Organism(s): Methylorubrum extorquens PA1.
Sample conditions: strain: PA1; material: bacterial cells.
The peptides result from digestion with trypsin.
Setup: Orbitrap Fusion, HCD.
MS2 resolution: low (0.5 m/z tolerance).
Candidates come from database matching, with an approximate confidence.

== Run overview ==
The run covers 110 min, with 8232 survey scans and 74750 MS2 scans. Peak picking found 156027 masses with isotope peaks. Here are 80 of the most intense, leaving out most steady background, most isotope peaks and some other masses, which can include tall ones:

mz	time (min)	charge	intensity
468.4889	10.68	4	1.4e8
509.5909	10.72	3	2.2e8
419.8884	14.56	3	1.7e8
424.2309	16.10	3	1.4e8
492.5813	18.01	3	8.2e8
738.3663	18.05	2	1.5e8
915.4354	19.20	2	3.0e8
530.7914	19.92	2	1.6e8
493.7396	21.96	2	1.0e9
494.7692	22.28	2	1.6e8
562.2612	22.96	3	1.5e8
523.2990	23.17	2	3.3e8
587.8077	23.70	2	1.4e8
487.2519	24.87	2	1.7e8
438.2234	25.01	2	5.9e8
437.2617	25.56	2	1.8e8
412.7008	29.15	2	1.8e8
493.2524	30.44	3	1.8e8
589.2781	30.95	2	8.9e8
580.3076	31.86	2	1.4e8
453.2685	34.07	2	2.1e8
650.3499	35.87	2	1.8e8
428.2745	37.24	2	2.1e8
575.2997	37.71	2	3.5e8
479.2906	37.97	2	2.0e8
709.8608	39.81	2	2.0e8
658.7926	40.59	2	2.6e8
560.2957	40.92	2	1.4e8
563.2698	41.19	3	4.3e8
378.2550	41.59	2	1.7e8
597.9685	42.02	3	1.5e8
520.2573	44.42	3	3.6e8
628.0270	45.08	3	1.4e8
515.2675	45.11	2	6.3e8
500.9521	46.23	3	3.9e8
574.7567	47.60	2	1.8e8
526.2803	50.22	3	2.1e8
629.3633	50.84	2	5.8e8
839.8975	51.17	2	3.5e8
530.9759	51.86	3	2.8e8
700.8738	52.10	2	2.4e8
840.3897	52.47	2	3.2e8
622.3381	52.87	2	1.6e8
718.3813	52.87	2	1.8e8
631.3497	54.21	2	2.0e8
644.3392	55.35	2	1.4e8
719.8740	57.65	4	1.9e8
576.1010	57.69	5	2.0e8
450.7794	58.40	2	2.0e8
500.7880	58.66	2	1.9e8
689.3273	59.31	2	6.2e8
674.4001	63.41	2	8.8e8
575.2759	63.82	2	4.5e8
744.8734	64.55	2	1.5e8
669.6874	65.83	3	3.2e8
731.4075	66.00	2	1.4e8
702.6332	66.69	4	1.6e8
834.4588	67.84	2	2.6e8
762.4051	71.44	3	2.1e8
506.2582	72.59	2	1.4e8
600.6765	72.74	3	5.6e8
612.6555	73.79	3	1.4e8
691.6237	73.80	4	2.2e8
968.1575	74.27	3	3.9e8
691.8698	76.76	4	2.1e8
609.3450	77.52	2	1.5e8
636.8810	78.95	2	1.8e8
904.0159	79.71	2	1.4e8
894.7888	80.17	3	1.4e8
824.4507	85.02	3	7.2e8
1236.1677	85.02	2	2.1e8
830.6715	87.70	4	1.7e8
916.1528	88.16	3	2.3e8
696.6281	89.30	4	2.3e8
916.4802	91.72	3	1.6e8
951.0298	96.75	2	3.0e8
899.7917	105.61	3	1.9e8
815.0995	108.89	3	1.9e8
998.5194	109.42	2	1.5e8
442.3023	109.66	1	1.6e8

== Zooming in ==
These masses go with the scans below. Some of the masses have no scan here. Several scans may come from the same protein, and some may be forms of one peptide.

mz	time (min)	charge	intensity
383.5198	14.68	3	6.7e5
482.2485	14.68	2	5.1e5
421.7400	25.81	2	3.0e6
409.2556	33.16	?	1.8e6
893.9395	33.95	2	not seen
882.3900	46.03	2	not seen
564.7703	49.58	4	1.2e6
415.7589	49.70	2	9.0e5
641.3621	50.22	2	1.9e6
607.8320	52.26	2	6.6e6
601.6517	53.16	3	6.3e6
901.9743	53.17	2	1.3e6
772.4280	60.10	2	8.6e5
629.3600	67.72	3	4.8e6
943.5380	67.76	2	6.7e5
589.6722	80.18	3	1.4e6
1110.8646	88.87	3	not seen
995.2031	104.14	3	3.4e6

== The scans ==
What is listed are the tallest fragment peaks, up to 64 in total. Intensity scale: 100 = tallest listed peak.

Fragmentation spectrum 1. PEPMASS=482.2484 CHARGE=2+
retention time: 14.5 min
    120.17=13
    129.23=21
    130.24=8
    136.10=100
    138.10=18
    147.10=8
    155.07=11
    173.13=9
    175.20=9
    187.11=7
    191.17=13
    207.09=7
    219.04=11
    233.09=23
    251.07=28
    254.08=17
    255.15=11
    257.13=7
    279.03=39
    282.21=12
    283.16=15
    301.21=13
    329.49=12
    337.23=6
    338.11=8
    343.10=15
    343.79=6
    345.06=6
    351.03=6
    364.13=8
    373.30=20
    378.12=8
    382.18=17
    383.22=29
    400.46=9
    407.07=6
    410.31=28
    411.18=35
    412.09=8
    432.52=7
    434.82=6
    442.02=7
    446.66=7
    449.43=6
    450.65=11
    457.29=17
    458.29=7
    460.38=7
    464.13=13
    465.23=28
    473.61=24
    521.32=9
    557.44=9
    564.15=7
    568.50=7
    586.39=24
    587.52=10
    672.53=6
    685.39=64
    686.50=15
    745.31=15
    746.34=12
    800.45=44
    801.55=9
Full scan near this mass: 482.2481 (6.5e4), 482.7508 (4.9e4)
Best hit: YDVERPGK (99%)
Source protein: Oxidoreductase, FAD-binding subunit putative molybdopterin oxidoreductase, xanthine dehydrogenase family (TK0001_5383, A0A2N9AXB5, Methylorubrum extorquens)
Peaks accounted for: 147.10: y1 | 301.21: y3 | 457.29: y4 | 586.39: y5 | 685.39: y6 | 800.45: y7 | 279.03: b2 | 378.12: b3 | 187.11: y2-NH3 | 283.16: y3-H2O | 251.07: a2 | 458.29: y4 iso1 | 587.52: y5 iso1 | 686.50: y6 iso1 | 801.55: y7 iso1

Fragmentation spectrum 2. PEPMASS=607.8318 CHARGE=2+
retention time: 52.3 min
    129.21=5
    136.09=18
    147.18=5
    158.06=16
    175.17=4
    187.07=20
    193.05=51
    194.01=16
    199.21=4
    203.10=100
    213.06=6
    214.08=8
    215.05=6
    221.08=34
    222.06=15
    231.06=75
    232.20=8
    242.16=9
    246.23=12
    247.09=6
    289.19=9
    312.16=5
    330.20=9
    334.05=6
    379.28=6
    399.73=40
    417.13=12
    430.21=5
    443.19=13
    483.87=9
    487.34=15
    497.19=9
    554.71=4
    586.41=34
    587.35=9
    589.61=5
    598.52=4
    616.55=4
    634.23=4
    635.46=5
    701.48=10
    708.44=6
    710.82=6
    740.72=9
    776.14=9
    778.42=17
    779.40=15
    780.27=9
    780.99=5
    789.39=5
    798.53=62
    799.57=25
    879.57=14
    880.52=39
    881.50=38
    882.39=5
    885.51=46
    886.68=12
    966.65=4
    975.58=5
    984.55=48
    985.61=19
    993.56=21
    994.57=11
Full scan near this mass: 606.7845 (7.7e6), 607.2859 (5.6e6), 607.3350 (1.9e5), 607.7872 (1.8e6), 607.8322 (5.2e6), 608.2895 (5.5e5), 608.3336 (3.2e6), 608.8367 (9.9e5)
Best hit: MVVSPDVGGVVR (99%)
Source protein: Ribose-phosphate pyrophosphokinase (prs, A0A1S1P580, Methylorubrum extorquens)
Peaks accounted for: 175.17: y1 | 430.21: y4 | 487.34: y5 | 586.41: y6 | 701.48: y7 | 798.53: y8 | 399.73: y8 2+ | 885.51: y9 | 443.19: y9 2+ | 984.55: y10 | 231.06: b2 | 330.20: b3 | 417.13: b4 | 158.06: y1-NH3 | 966.65: y10-H2O | 483.87: y10-H2O 2+ | 213.06: b2-H2O | 214.08: b2-NH3 | 312.16: b3-H2O | 203.10: a2 | 587.35: y6 iso1 | 799.57: y8 iso1 | 886.68: y9 iso1 | 985.61: y10 iso1

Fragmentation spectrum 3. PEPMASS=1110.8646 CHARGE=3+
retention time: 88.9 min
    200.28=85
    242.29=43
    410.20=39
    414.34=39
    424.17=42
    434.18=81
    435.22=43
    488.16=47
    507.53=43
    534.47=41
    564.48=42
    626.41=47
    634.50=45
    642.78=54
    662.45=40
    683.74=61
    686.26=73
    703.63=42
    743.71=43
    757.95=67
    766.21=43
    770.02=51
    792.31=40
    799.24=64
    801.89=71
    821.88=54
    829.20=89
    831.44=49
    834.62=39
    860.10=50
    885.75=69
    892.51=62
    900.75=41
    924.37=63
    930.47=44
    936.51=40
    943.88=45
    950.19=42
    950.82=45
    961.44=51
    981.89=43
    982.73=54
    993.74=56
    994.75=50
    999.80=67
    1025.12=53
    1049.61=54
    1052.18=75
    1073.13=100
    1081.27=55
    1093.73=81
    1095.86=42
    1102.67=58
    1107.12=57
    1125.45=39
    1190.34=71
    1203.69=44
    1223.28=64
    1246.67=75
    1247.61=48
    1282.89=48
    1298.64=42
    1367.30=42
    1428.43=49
Best hit: unidentified

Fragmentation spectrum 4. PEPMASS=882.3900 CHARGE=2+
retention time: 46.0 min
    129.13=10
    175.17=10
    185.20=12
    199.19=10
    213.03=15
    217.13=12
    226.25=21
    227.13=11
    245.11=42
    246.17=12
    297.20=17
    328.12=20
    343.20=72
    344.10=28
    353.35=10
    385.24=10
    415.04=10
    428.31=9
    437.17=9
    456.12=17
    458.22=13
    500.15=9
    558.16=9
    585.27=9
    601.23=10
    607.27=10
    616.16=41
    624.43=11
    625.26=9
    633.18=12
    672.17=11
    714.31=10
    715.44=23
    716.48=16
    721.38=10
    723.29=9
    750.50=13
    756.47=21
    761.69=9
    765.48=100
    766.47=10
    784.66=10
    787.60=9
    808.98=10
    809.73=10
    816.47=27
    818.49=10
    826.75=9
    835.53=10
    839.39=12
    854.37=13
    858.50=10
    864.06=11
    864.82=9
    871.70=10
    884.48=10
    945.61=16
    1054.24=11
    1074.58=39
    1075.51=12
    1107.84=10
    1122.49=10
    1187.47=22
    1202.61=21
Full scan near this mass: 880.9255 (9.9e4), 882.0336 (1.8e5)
Best hit: FSPDDGAEETVSADPAR (99%)
Source protein: tRNA glutamyl-Q(34) synthetase GluQRS (gluQRS, A0AAX3WJP6, Methylorubrum extorquens)
Peaks accounted for: 175.17: y1 | 246.17: y2 | 343.20: y3 | 458.22: y4 | 616.16: y6 | 715.44: y7 | 816.47: y8 | 945.61: y9 | 1074.58: y10 | 1202.61: y12 | 765.48: y15 2+ | 808.98: y16 2+ | 217.13: b2-H2O | 601.23: b6-H2O | 1075.51: y10 iso1

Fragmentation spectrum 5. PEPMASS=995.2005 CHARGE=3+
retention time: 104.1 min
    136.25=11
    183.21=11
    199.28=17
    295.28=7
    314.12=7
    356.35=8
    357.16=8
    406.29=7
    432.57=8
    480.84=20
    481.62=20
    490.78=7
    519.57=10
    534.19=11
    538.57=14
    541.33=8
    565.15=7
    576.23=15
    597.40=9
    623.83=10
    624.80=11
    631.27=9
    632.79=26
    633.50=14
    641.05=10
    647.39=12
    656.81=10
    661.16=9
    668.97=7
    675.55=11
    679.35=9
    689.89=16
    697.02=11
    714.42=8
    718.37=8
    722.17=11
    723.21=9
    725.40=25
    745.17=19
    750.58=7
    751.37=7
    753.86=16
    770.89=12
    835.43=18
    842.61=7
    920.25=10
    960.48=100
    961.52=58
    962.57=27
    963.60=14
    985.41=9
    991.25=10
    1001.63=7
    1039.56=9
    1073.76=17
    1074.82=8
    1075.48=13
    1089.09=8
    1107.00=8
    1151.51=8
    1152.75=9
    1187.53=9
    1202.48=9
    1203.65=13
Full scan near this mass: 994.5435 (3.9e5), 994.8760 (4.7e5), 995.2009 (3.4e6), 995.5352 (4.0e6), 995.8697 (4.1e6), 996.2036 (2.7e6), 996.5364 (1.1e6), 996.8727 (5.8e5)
Best hit: IIAGNASRPLAEAIAGYLELPLANC[+57.0215]MVR (90%)
Source protein: Ribose-phosphate pyrophosphokinase (prs, A0A1S1P580, Methylorubrum extorquens)
Peaks accounted for: 565.15: y4 | 679.35: y5 | 750.58: y6 | 960.48: y8 | 480.84: y8 2+ | 1073.76: y9 | 1202.48: y10 | 597.40: b12 2+ | 632.79: b13 2+ | 689.89: b14 2+ | 725.40: b15 2+ | 753.86: b16 2+ | 835.43: b17 2+ | 199.28: a2 | 136.25: imm Y | 961.52: y8 iso1 | 1074.82: y9 iso1

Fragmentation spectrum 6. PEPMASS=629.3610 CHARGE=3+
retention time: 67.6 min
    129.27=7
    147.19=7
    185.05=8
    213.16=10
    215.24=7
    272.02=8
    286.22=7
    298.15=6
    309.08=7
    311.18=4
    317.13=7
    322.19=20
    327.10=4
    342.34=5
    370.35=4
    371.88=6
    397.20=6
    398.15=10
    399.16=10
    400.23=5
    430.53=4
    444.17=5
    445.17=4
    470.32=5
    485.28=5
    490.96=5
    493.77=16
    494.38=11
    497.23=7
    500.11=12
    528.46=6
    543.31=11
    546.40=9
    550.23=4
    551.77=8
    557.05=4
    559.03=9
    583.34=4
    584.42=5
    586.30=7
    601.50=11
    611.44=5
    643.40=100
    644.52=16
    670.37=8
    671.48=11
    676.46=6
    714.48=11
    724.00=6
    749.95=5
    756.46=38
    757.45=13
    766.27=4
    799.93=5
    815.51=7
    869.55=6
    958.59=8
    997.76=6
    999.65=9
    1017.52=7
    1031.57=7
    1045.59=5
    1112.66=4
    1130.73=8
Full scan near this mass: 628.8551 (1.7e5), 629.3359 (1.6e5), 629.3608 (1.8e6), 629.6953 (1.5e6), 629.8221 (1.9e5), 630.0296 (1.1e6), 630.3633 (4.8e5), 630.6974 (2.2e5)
Best hit: MKELVITDSILPTQAVK (99%)
Source protein: Ribose-phosphate pyrophosphokinase (prs, A0A1S1P580, Methylorubrum extorquens)
Peaks accounted for: 147.19: y1 | 546.40: y5 | 643.40: y6 | 322.19: y6 2+ | 756.46: y7 | 869.55: y8 | 601.50: b5 | 714.48: b6 | 815.51: b7 | 1017.52: b9 | 1130.73: b10 | 485.28: b4-NH3 | 583.34: b5-H2O | 584.42: b5-NH3 | 999.65: b9-H2O | 1112.66: b10-H2O | 644.52: y6 iso1 | 757.45: y7 iso1

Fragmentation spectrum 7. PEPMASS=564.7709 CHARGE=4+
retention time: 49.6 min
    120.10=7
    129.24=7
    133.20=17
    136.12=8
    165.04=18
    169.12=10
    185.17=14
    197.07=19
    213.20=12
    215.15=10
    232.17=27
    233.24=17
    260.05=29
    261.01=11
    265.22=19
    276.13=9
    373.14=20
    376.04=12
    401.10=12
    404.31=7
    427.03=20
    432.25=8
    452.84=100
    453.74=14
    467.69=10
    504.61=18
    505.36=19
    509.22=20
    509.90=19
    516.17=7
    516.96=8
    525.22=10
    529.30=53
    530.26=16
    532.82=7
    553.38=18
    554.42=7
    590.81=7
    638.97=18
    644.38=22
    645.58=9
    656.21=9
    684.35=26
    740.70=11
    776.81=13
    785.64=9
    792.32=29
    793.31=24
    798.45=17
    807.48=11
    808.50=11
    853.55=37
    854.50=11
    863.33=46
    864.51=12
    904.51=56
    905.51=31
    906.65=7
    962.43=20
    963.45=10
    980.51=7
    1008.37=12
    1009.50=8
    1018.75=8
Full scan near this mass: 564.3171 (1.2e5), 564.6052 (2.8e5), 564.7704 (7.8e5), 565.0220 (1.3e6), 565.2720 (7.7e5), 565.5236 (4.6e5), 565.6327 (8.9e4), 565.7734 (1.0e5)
Best hit: EIEDHGEAVC[+57.0215]VLPYDPERK (99%)
Source protein: GDP-mannose pyrophosphatase (BK022_18115, A0A1S1P303, Methylorubrum extorquens)
Peaks accounted for: 432.25: y3 | 529.30: y4 | 265.22: y4 2+ | 644.38: y5 | 807.48: y6 | 404.31: y6 2+ | 904.51: y7 | 452.84: y7 2+ | 373.14: y9 3+ | 638.97: y10 2+ | 590.81: y15 3+ | 980.51: b9 | 129.24: y1-H2O | 792.32: b7-H2O | 863.33: b8-H2O | 962.43: b9-H2O | 215.15: a2 | 136.12: imm Y | 530.26: y4 iso1 | 905.51: y7 iso1 | 963.45: b9-H2O iso1

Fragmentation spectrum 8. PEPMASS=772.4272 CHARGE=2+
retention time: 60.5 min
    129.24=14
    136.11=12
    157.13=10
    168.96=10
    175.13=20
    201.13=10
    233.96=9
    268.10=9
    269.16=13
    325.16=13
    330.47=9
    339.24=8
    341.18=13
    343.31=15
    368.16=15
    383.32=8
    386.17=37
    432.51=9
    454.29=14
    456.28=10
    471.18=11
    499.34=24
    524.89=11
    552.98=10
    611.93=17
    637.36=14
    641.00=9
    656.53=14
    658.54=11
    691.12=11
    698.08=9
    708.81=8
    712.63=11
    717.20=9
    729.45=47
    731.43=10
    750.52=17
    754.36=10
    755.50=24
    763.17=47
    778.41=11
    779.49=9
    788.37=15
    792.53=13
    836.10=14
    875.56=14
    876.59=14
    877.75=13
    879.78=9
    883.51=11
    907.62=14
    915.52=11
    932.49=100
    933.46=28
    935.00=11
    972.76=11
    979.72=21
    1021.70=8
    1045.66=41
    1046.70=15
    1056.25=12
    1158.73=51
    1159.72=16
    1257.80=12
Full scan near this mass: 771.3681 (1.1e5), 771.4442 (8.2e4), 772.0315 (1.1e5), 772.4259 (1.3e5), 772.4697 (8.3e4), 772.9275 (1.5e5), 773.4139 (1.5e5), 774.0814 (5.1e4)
Best hit: no peptide assigned

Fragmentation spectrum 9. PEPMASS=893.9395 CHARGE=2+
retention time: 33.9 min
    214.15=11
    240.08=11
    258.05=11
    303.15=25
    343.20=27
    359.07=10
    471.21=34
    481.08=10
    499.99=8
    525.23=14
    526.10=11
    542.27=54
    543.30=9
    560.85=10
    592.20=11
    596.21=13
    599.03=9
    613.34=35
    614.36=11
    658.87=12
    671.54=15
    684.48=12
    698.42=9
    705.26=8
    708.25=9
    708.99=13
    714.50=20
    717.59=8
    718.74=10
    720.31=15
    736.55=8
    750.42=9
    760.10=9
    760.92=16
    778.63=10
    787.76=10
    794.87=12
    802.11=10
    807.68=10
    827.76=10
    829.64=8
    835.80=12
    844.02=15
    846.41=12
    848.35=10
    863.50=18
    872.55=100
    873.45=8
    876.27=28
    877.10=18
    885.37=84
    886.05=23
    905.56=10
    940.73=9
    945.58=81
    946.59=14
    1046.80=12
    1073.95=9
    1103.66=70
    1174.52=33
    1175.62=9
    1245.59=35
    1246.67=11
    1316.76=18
Best hit: [+43.0058]-GLEQAAAGTPQSQSDKR (90%)
Source protein: Oxidoreductase, FAD-binding subunit putative molybdopterin oxidoreductase, xanthine dehydrogenase family (TK0001_5383, A0A2N9AXB5, Methylorubrum extorquens)
Peaks accounted for: 303.15: y2 | 720.31: y6 | 848.35: y7 | 945.58: y8 | 1103.66: y10 | 1174.52: y11 | 1245.59: y12 | 1316.76: y13 | 658.87: y13 2+ | 844.02: y16 2+ | 214.15: b2 | 343.20: b3 | 471.21: b4 | 542.27: b5 | 613.34: b6 | 684.48: b7 | 525.23: b5-NH3 | 596.21: b6-NH3 | 885.37: precursor-H2O 2+ | 543.30: b5 iso1 | 614.36: b6 iso1 | 946.59: y8 iso1 | 1175.62: y11 iso1 | 1246.67: y12 iso1

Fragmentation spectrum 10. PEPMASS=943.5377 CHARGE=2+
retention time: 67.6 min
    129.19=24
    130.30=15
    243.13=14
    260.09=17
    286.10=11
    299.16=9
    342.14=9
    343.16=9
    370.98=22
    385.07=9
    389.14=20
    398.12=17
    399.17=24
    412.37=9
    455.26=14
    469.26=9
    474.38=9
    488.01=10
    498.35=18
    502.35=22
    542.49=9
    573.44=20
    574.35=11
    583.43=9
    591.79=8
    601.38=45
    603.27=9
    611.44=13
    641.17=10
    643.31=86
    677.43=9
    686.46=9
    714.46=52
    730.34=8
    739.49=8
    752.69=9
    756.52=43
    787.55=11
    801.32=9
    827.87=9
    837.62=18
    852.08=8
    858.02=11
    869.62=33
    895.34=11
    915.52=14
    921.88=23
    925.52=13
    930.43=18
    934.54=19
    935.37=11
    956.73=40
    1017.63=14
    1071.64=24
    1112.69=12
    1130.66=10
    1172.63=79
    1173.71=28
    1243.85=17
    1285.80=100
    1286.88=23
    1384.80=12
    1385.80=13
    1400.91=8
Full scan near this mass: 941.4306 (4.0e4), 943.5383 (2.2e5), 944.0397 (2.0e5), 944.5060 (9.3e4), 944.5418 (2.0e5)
Same neutral mass as scan 6, at another charge and at about the same time. The peaks in common include scan 6's b5, b6, b9, b10, y6, y7 and y8.
Best hit: MKELVITDSILPTQAVK (99%)
Source protein: Ribose-phosphate pyrophosphokinase (prs, A0A1S1P580, Methylorubrum extorquens)
Peaks accounted for: 643.31: y6 | 756.52: y7 | 869.62: y8 | 956.73: y9 | 1071.64: y10 | 1172.63: y11 | 1285.80: y12 | 1384.80: y13 | 260.09: b2 | 389.14: b3 | 502.35: b4 | 601.38: b5 | 714.46: b6 | 930.43: b8 | 1017.63: b9 | 1130.66: b10 | 1243.85: b11 | 129.19: y1-H2O | 299.16: y3-H2O | 739.49: y7-NH3 | 243.13: b2-NH3 | 583.43: b5-H2O | 1112.69: b10-H2O | 474.38: a4 | 573.44: a5 | 686.46: a6 | 787.55: a7 | 934.54: precursor-H2O 2+ | 1173.71: y11 iso1 | 1286.88: y12 iso1

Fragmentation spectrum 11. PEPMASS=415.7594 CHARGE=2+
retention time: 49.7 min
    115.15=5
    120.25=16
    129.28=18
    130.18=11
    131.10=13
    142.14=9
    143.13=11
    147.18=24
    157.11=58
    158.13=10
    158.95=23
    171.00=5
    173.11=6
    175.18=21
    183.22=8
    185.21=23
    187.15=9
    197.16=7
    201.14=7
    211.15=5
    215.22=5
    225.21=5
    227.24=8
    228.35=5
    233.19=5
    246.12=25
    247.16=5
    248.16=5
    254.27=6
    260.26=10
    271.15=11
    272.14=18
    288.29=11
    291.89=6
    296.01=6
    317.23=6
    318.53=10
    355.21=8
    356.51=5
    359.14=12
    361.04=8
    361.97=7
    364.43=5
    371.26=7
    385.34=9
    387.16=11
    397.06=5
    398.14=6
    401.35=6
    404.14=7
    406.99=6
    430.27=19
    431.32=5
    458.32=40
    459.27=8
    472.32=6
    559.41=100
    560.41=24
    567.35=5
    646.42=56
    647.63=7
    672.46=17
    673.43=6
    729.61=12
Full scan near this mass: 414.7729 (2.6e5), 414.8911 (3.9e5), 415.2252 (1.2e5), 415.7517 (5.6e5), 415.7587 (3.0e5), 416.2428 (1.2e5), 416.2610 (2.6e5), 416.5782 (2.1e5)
Best hit: TGITGLLR (99%)
Source protein: Putative ABC transporter, ATPase (TK0001_6081, A0A2N9AZ95, Methylorubrum extorquens)
Peaks accounted for: 175.18: y1 | 288.29: y2 | 401.35: y3 | 458.32: y4 | 559.41: y5 | 672.46: y6 | 729.61: y7 | 272.14: b3 | 430.27: b5 | 157.11: y1-H2O | 254.27: b3-H2O | 355.21: b4-H2O | 131.10: a2 | 431.32: b5 iso1 | 459.27: y4 iso1 | 560.41: y5 iso1 | 673.43: y6 iso1

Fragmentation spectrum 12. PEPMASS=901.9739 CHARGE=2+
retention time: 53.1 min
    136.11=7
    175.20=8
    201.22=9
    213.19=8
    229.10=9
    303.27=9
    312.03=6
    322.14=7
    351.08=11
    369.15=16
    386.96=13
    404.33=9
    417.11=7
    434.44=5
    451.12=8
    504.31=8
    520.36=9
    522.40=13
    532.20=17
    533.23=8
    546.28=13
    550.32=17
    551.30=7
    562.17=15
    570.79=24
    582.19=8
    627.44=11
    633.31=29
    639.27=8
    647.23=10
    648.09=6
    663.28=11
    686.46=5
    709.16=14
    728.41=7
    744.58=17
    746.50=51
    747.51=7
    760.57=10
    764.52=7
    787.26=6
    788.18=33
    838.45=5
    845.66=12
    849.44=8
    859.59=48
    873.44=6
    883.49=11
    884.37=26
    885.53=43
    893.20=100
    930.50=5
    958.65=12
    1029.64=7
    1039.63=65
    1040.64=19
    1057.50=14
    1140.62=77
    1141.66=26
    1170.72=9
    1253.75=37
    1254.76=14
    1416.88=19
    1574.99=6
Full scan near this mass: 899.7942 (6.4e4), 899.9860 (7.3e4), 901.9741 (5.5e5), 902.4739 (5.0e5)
Best hit: EVSAYITHGVLSGGAVSR (99%)
Source protein: Ribose-phosphate pyrophosphokinase (prs, A0A1S1P580, Methylorubrum extorquens)
Peaks accounted for: 175.20: y1 | 546.28: y6 | 633.31: y7 | 746.50: y8 | 845.66: y9 | 1039.63: y11 | 1140.62: y12 | 570.79: y12 2+ | 1253.75: y13 | 627.44: y13 2+ | 1416.88: y14 | 709.16: y14 2+ | 744.58: y15 2+ | 1574.99: y16 | 788.18: y16 2+ | 229.10: b2 | 550.32: b5 | 663.28: b6 | 764.52: b7 | 958.65: b9 | 1057.50: b10 | 1170.72: b11 | 686.46: b14 2+ | 728.41: y8-H2O | 885.53: y10-NH3 | 369.15: b4-H2O | 532.20: b5-H2O | 883.49: b8-H2O | 201.22: a2 | 522.40: a5 | 873.44: a8 | 930.50: a9 | 1029.64: a10 | 520.36: y11 2+ or b10-H2O 2+ | 893.20: precursor-H2O 2+ | 136.11: imm Y | 551.30: b5 iso1 | 747.51: y8 iso1 | 1040.64: y11 iso1 | 1141.66: y12 iso1 | 1254.76: y13 iso1

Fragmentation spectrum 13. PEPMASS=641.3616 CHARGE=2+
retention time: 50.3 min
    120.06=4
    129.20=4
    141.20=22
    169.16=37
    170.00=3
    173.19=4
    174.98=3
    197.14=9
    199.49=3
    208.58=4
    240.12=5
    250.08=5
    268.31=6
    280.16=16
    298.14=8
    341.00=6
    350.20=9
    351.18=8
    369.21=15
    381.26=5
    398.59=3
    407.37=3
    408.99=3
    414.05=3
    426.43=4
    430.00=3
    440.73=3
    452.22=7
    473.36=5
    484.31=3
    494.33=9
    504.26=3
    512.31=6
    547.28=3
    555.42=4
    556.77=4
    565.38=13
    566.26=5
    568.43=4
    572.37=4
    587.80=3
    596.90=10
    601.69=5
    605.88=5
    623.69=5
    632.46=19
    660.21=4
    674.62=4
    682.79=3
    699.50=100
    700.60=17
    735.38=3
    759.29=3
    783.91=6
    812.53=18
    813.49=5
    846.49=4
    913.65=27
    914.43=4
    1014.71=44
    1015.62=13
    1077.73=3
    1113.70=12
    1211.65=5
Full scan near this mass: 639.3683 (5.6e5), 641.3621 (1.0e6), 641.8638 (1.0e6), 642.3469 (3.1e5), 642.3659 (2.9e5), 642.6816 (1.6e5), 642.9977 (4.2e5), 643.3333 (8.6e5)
Best hit: APVTTLPENLAR (99%)
Source protein: Putative ABC transporter, ATPase (TK0001_6081, A0A2N9AZ95, Methylorubrum extorquens)
Peaks accounted for: 473.36: y4 | 699.50: y6 | 350.20: y6 2+ | 812.53: y7 | 913.65: y8 | 1014.71: y9 | 1113.70: y10 | 605.88: y11 2+ | 169.16: b2 | 268.31: b3 | 369.21: b4 | 596.90: y11-H2O 2+ | 565.38: b6-H2O | 141.20: a2 | 555.42: a6 | 632.46: precursor-H2O 2+ | 566.26: b6-H2O iso1 | 700.60: y6 iso1 | 813.49: y7 iso1 | 1015.62: y9 iso1

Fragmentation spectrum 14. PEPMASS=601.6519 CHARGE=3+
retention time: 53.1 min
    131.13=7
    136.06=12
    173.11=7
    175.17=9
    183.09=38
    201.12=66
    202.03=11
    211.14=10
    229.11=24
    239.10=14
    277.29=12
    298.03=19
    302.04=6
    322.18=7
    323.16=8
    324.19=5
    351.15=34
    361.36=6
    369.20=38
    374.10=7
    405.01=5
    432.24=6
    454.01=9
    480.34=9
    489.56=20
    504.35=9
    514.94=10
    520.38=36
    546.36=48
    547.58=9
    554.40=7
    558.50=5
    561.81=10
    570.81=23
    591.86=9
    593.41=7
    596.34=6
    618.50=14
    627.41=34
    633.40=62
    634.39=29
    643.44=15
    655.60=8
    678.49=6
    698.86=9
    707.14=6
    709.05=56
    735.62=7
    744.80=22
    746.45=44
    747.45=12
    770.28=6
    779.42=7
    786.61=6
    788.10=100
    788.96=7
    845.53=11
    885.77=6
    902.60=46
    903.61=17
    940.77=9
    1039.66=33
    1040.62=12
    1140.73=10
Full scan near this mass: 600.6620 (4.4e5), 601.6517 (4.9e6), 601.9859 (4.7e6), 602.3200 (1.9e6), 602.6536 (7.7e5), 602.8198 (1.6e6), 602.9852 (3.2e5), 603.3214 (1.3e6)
Same neutral mass as scan 12, in a different charge state and at about the same time. Shared peaks include scan 12's y9, y11, y12, y12 2+, y13 2+, y14 2+, y15 2+ and y16 2+.
Best hit: EVSAYITHGVLSGGAVSR (99%)
Source protein: Ribose-phosphate pyrophosphokinase (prs, A0A1S1P580, Methylorubrum extorquens)
Peaks accounted for: 175.17: y1 | 361.36: y3 | 432.24: y4 | 546.36: y6 | 633.40: y7 | 746.45: y8 | 845.53: y9 | 902.60: y10 | 1039.66: y11 | 520.38: y11 2+ | 1140.73: y12 | 570.81: y12 2+ | 627.41: y13 2+ | 709.05: y14 2+ | 744.80: y15 2+ | 788.10: y16 2+ | 229.11: b2 | 618.50: y13-H2O 2+ | 735.62: y15-H2O 2+ | 211.14: b2-H2O | 369.20: b4-H2O | 201.12: a2 | 136.06: imm Y | 634.39: y7 iso1 | 747.45: y8 iso1 | 903.61: y10 iso1 | 1040.62: y11 iso1

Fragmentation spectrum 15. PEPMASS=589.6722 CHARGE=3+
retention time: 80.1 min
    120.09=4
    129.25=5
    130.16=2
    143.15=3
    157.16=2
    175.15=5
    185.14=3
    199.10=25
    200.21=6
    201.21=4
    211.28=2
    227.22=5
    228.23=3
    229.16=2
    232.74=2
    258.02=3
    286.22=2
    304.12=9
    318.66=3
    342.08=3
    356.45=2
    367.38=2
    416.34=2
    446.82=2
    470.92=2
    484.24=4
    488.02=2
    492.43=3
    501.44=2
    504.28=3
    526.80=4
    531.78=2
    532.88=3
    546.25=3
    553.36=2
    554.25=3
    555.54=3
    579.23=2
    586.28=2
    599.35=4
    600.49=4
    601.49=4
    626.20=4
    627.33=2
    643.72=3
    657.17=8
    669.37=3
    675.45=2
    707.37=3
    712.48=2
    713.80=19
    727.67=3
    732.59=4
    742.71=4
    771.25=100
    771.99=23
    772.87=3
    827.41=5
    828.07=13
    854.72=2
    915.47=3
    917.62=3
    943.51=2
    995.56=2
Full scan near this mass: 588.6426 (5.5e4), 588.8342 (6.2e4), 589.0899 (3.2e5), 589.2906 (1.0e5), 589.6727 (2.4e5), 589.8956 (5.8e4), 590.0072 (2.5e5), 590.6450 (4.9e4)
Best hit: LIDITRLPLGEIEER (99%)
Source protein: Oxidoreductase, FAD-binding subunit putative molybdopterin oxidoreductase, xanthine dehydrogenase family (TK0001_5383, A0A2N9AXB5, Methylorubrum extorquens)
Peaks accounted for: 175.15: y1 | 304.12: y2 | 546.25: y4 | 675.45: y5 | 713.80: y12 2+ | 771.25: y13 2+ | 227.22: b2 | 712.48: b6 | 157.16: y1-H2O | 199.10: a2

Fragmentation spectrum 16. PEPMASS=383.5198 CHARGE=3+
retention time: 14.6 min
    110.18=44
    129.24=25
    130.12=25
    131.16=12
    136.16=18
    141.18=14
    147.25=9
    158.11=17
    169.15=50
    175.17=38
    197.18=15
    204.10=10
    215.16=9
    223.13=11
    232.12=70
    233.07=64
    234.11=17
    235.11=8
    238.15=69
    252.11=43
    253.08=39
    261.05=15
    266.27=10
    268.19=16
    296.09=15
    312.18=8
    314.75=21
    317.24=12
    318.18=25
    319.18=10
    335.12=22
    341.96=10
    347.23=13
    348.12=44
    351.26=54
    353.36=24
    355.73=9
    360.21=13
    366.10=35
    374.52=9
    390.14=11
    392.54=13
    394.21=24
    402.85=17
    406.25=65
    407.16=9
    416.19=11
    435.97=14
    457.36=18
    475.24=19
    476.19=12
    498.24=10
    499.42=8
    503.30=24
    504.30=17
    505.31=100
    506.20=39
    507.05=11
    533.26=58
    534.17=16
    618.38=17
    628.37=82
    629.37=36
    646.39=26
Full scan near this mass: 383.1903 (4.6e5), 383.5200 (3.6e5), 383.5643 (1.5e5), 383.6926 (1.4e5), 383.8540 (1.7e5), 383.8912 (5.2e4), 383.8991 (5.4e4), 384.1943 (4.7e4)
Best hit: HDLHLGEDGR (99%)
Source protein: Putative ABC transporter, ATPase (TK0001_6081, A0A2N9AZ95, Methylorubrum extorquens)
Peaks accounted for: 175.17: y1 | 232.12: y2 | 347.23: y3 | 476.19: y4 | 533.26: y5 | 646.39: y6 | 366.10: b3 | 503.30: b4 | 252.11: b4 2+ | 158.11: y1-NH3 | 215.16: y2-NH3 | 110.18: imm H | 534.17: y5 iso1

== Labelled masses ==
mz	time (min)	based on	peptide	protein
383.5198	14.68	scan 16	HDLHLGEDGR	Putative ABC transporter, ATPase (A0A2N9AZ95)
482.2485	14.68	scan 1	YDVERPGK	Oxidoreductase, FAD-binding subunit putative molybdopterin oxidoreductase, xanthine dehydrogenase family (A0A2N9AXB5)
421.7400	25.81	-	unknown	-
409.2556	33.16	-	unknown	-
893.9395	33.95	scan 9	[+43.0058]-GLEQAAAGTPQSQSDKR	Oxidoreductase, FAD-binding subunit putative molybdopterin oxidoreductase, xanthine dehydrogenase family (A0A2N9AXB5)
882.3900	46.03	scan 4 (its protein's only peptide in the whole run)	FSPDDGAEETVSADPAR	gluQRS (rests on one peptide)
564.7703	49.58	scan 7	EIEDHGEAVC[+57.0215]VLPYDPERK	GDP-mannose pyrophosphatase (A0A1S1P303)
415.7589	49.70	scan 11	TGITGLLR	Putative ABC transporter, ATPase (A0A2N9AZ95)
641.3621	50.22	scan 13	APVTTLPENLAR	Putative ABC transporter, ATPase (A0A2N9AZ95)
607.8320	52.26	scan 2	MVVSPDVGGVVR	prs
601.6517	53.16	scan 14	EVSAYITHGVLSGGAVSR	prs
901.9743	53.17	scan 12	EVSAYITHGVLSGGAVSR	prs
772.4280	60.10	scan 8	unknown	-
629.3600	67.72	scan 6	MKELVITDSILPTQAVK	prs
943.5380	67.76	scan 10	MKELVITDSILPTQAVK	prs
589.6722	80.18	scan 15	LIDITRLPLGEIEER	Oxidoreductase, FAD-binding subunit putative molybdopterin oxidoreductase, xanthine dehydrogenase family (A0A2N9AXB5)
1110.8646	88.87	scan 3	unknown	-
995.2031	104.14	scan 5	IIAGNASRPLAEAIAGYLELPLANC[+57.0215]MVR	prs

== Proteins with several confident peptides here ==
- Scans 1, 9 and 15: 3 peptides of Oxidoreductase, FAD-binding subunit putative molybdopterin oxidoreductase, xanthine dehydrogenase family (TK0001_5383, A0A2N9AXB5, Methylorubrum extorquens). These scans cover residues 40-62 and 320-336 of its 338 residues.
- Scans 2, 5, 6, 10, 12 and 14: 4 peptides of Ribose-phosphate pyrophosphokinase (prs, A0A1S1P580, Methylorubrum extorquens). These scans cover residues 7-34, 166-177, 243-260 and 266-282 of its 314 residues.
- Scans 11, 13 and 16: 3 peptides of Putative ABC transporter, ATPase (TK0001_6081, A0A2N9AZ95, Methylorubrum extorquens). These scans cover residues 236-257 and 270-277 of its 308 residues.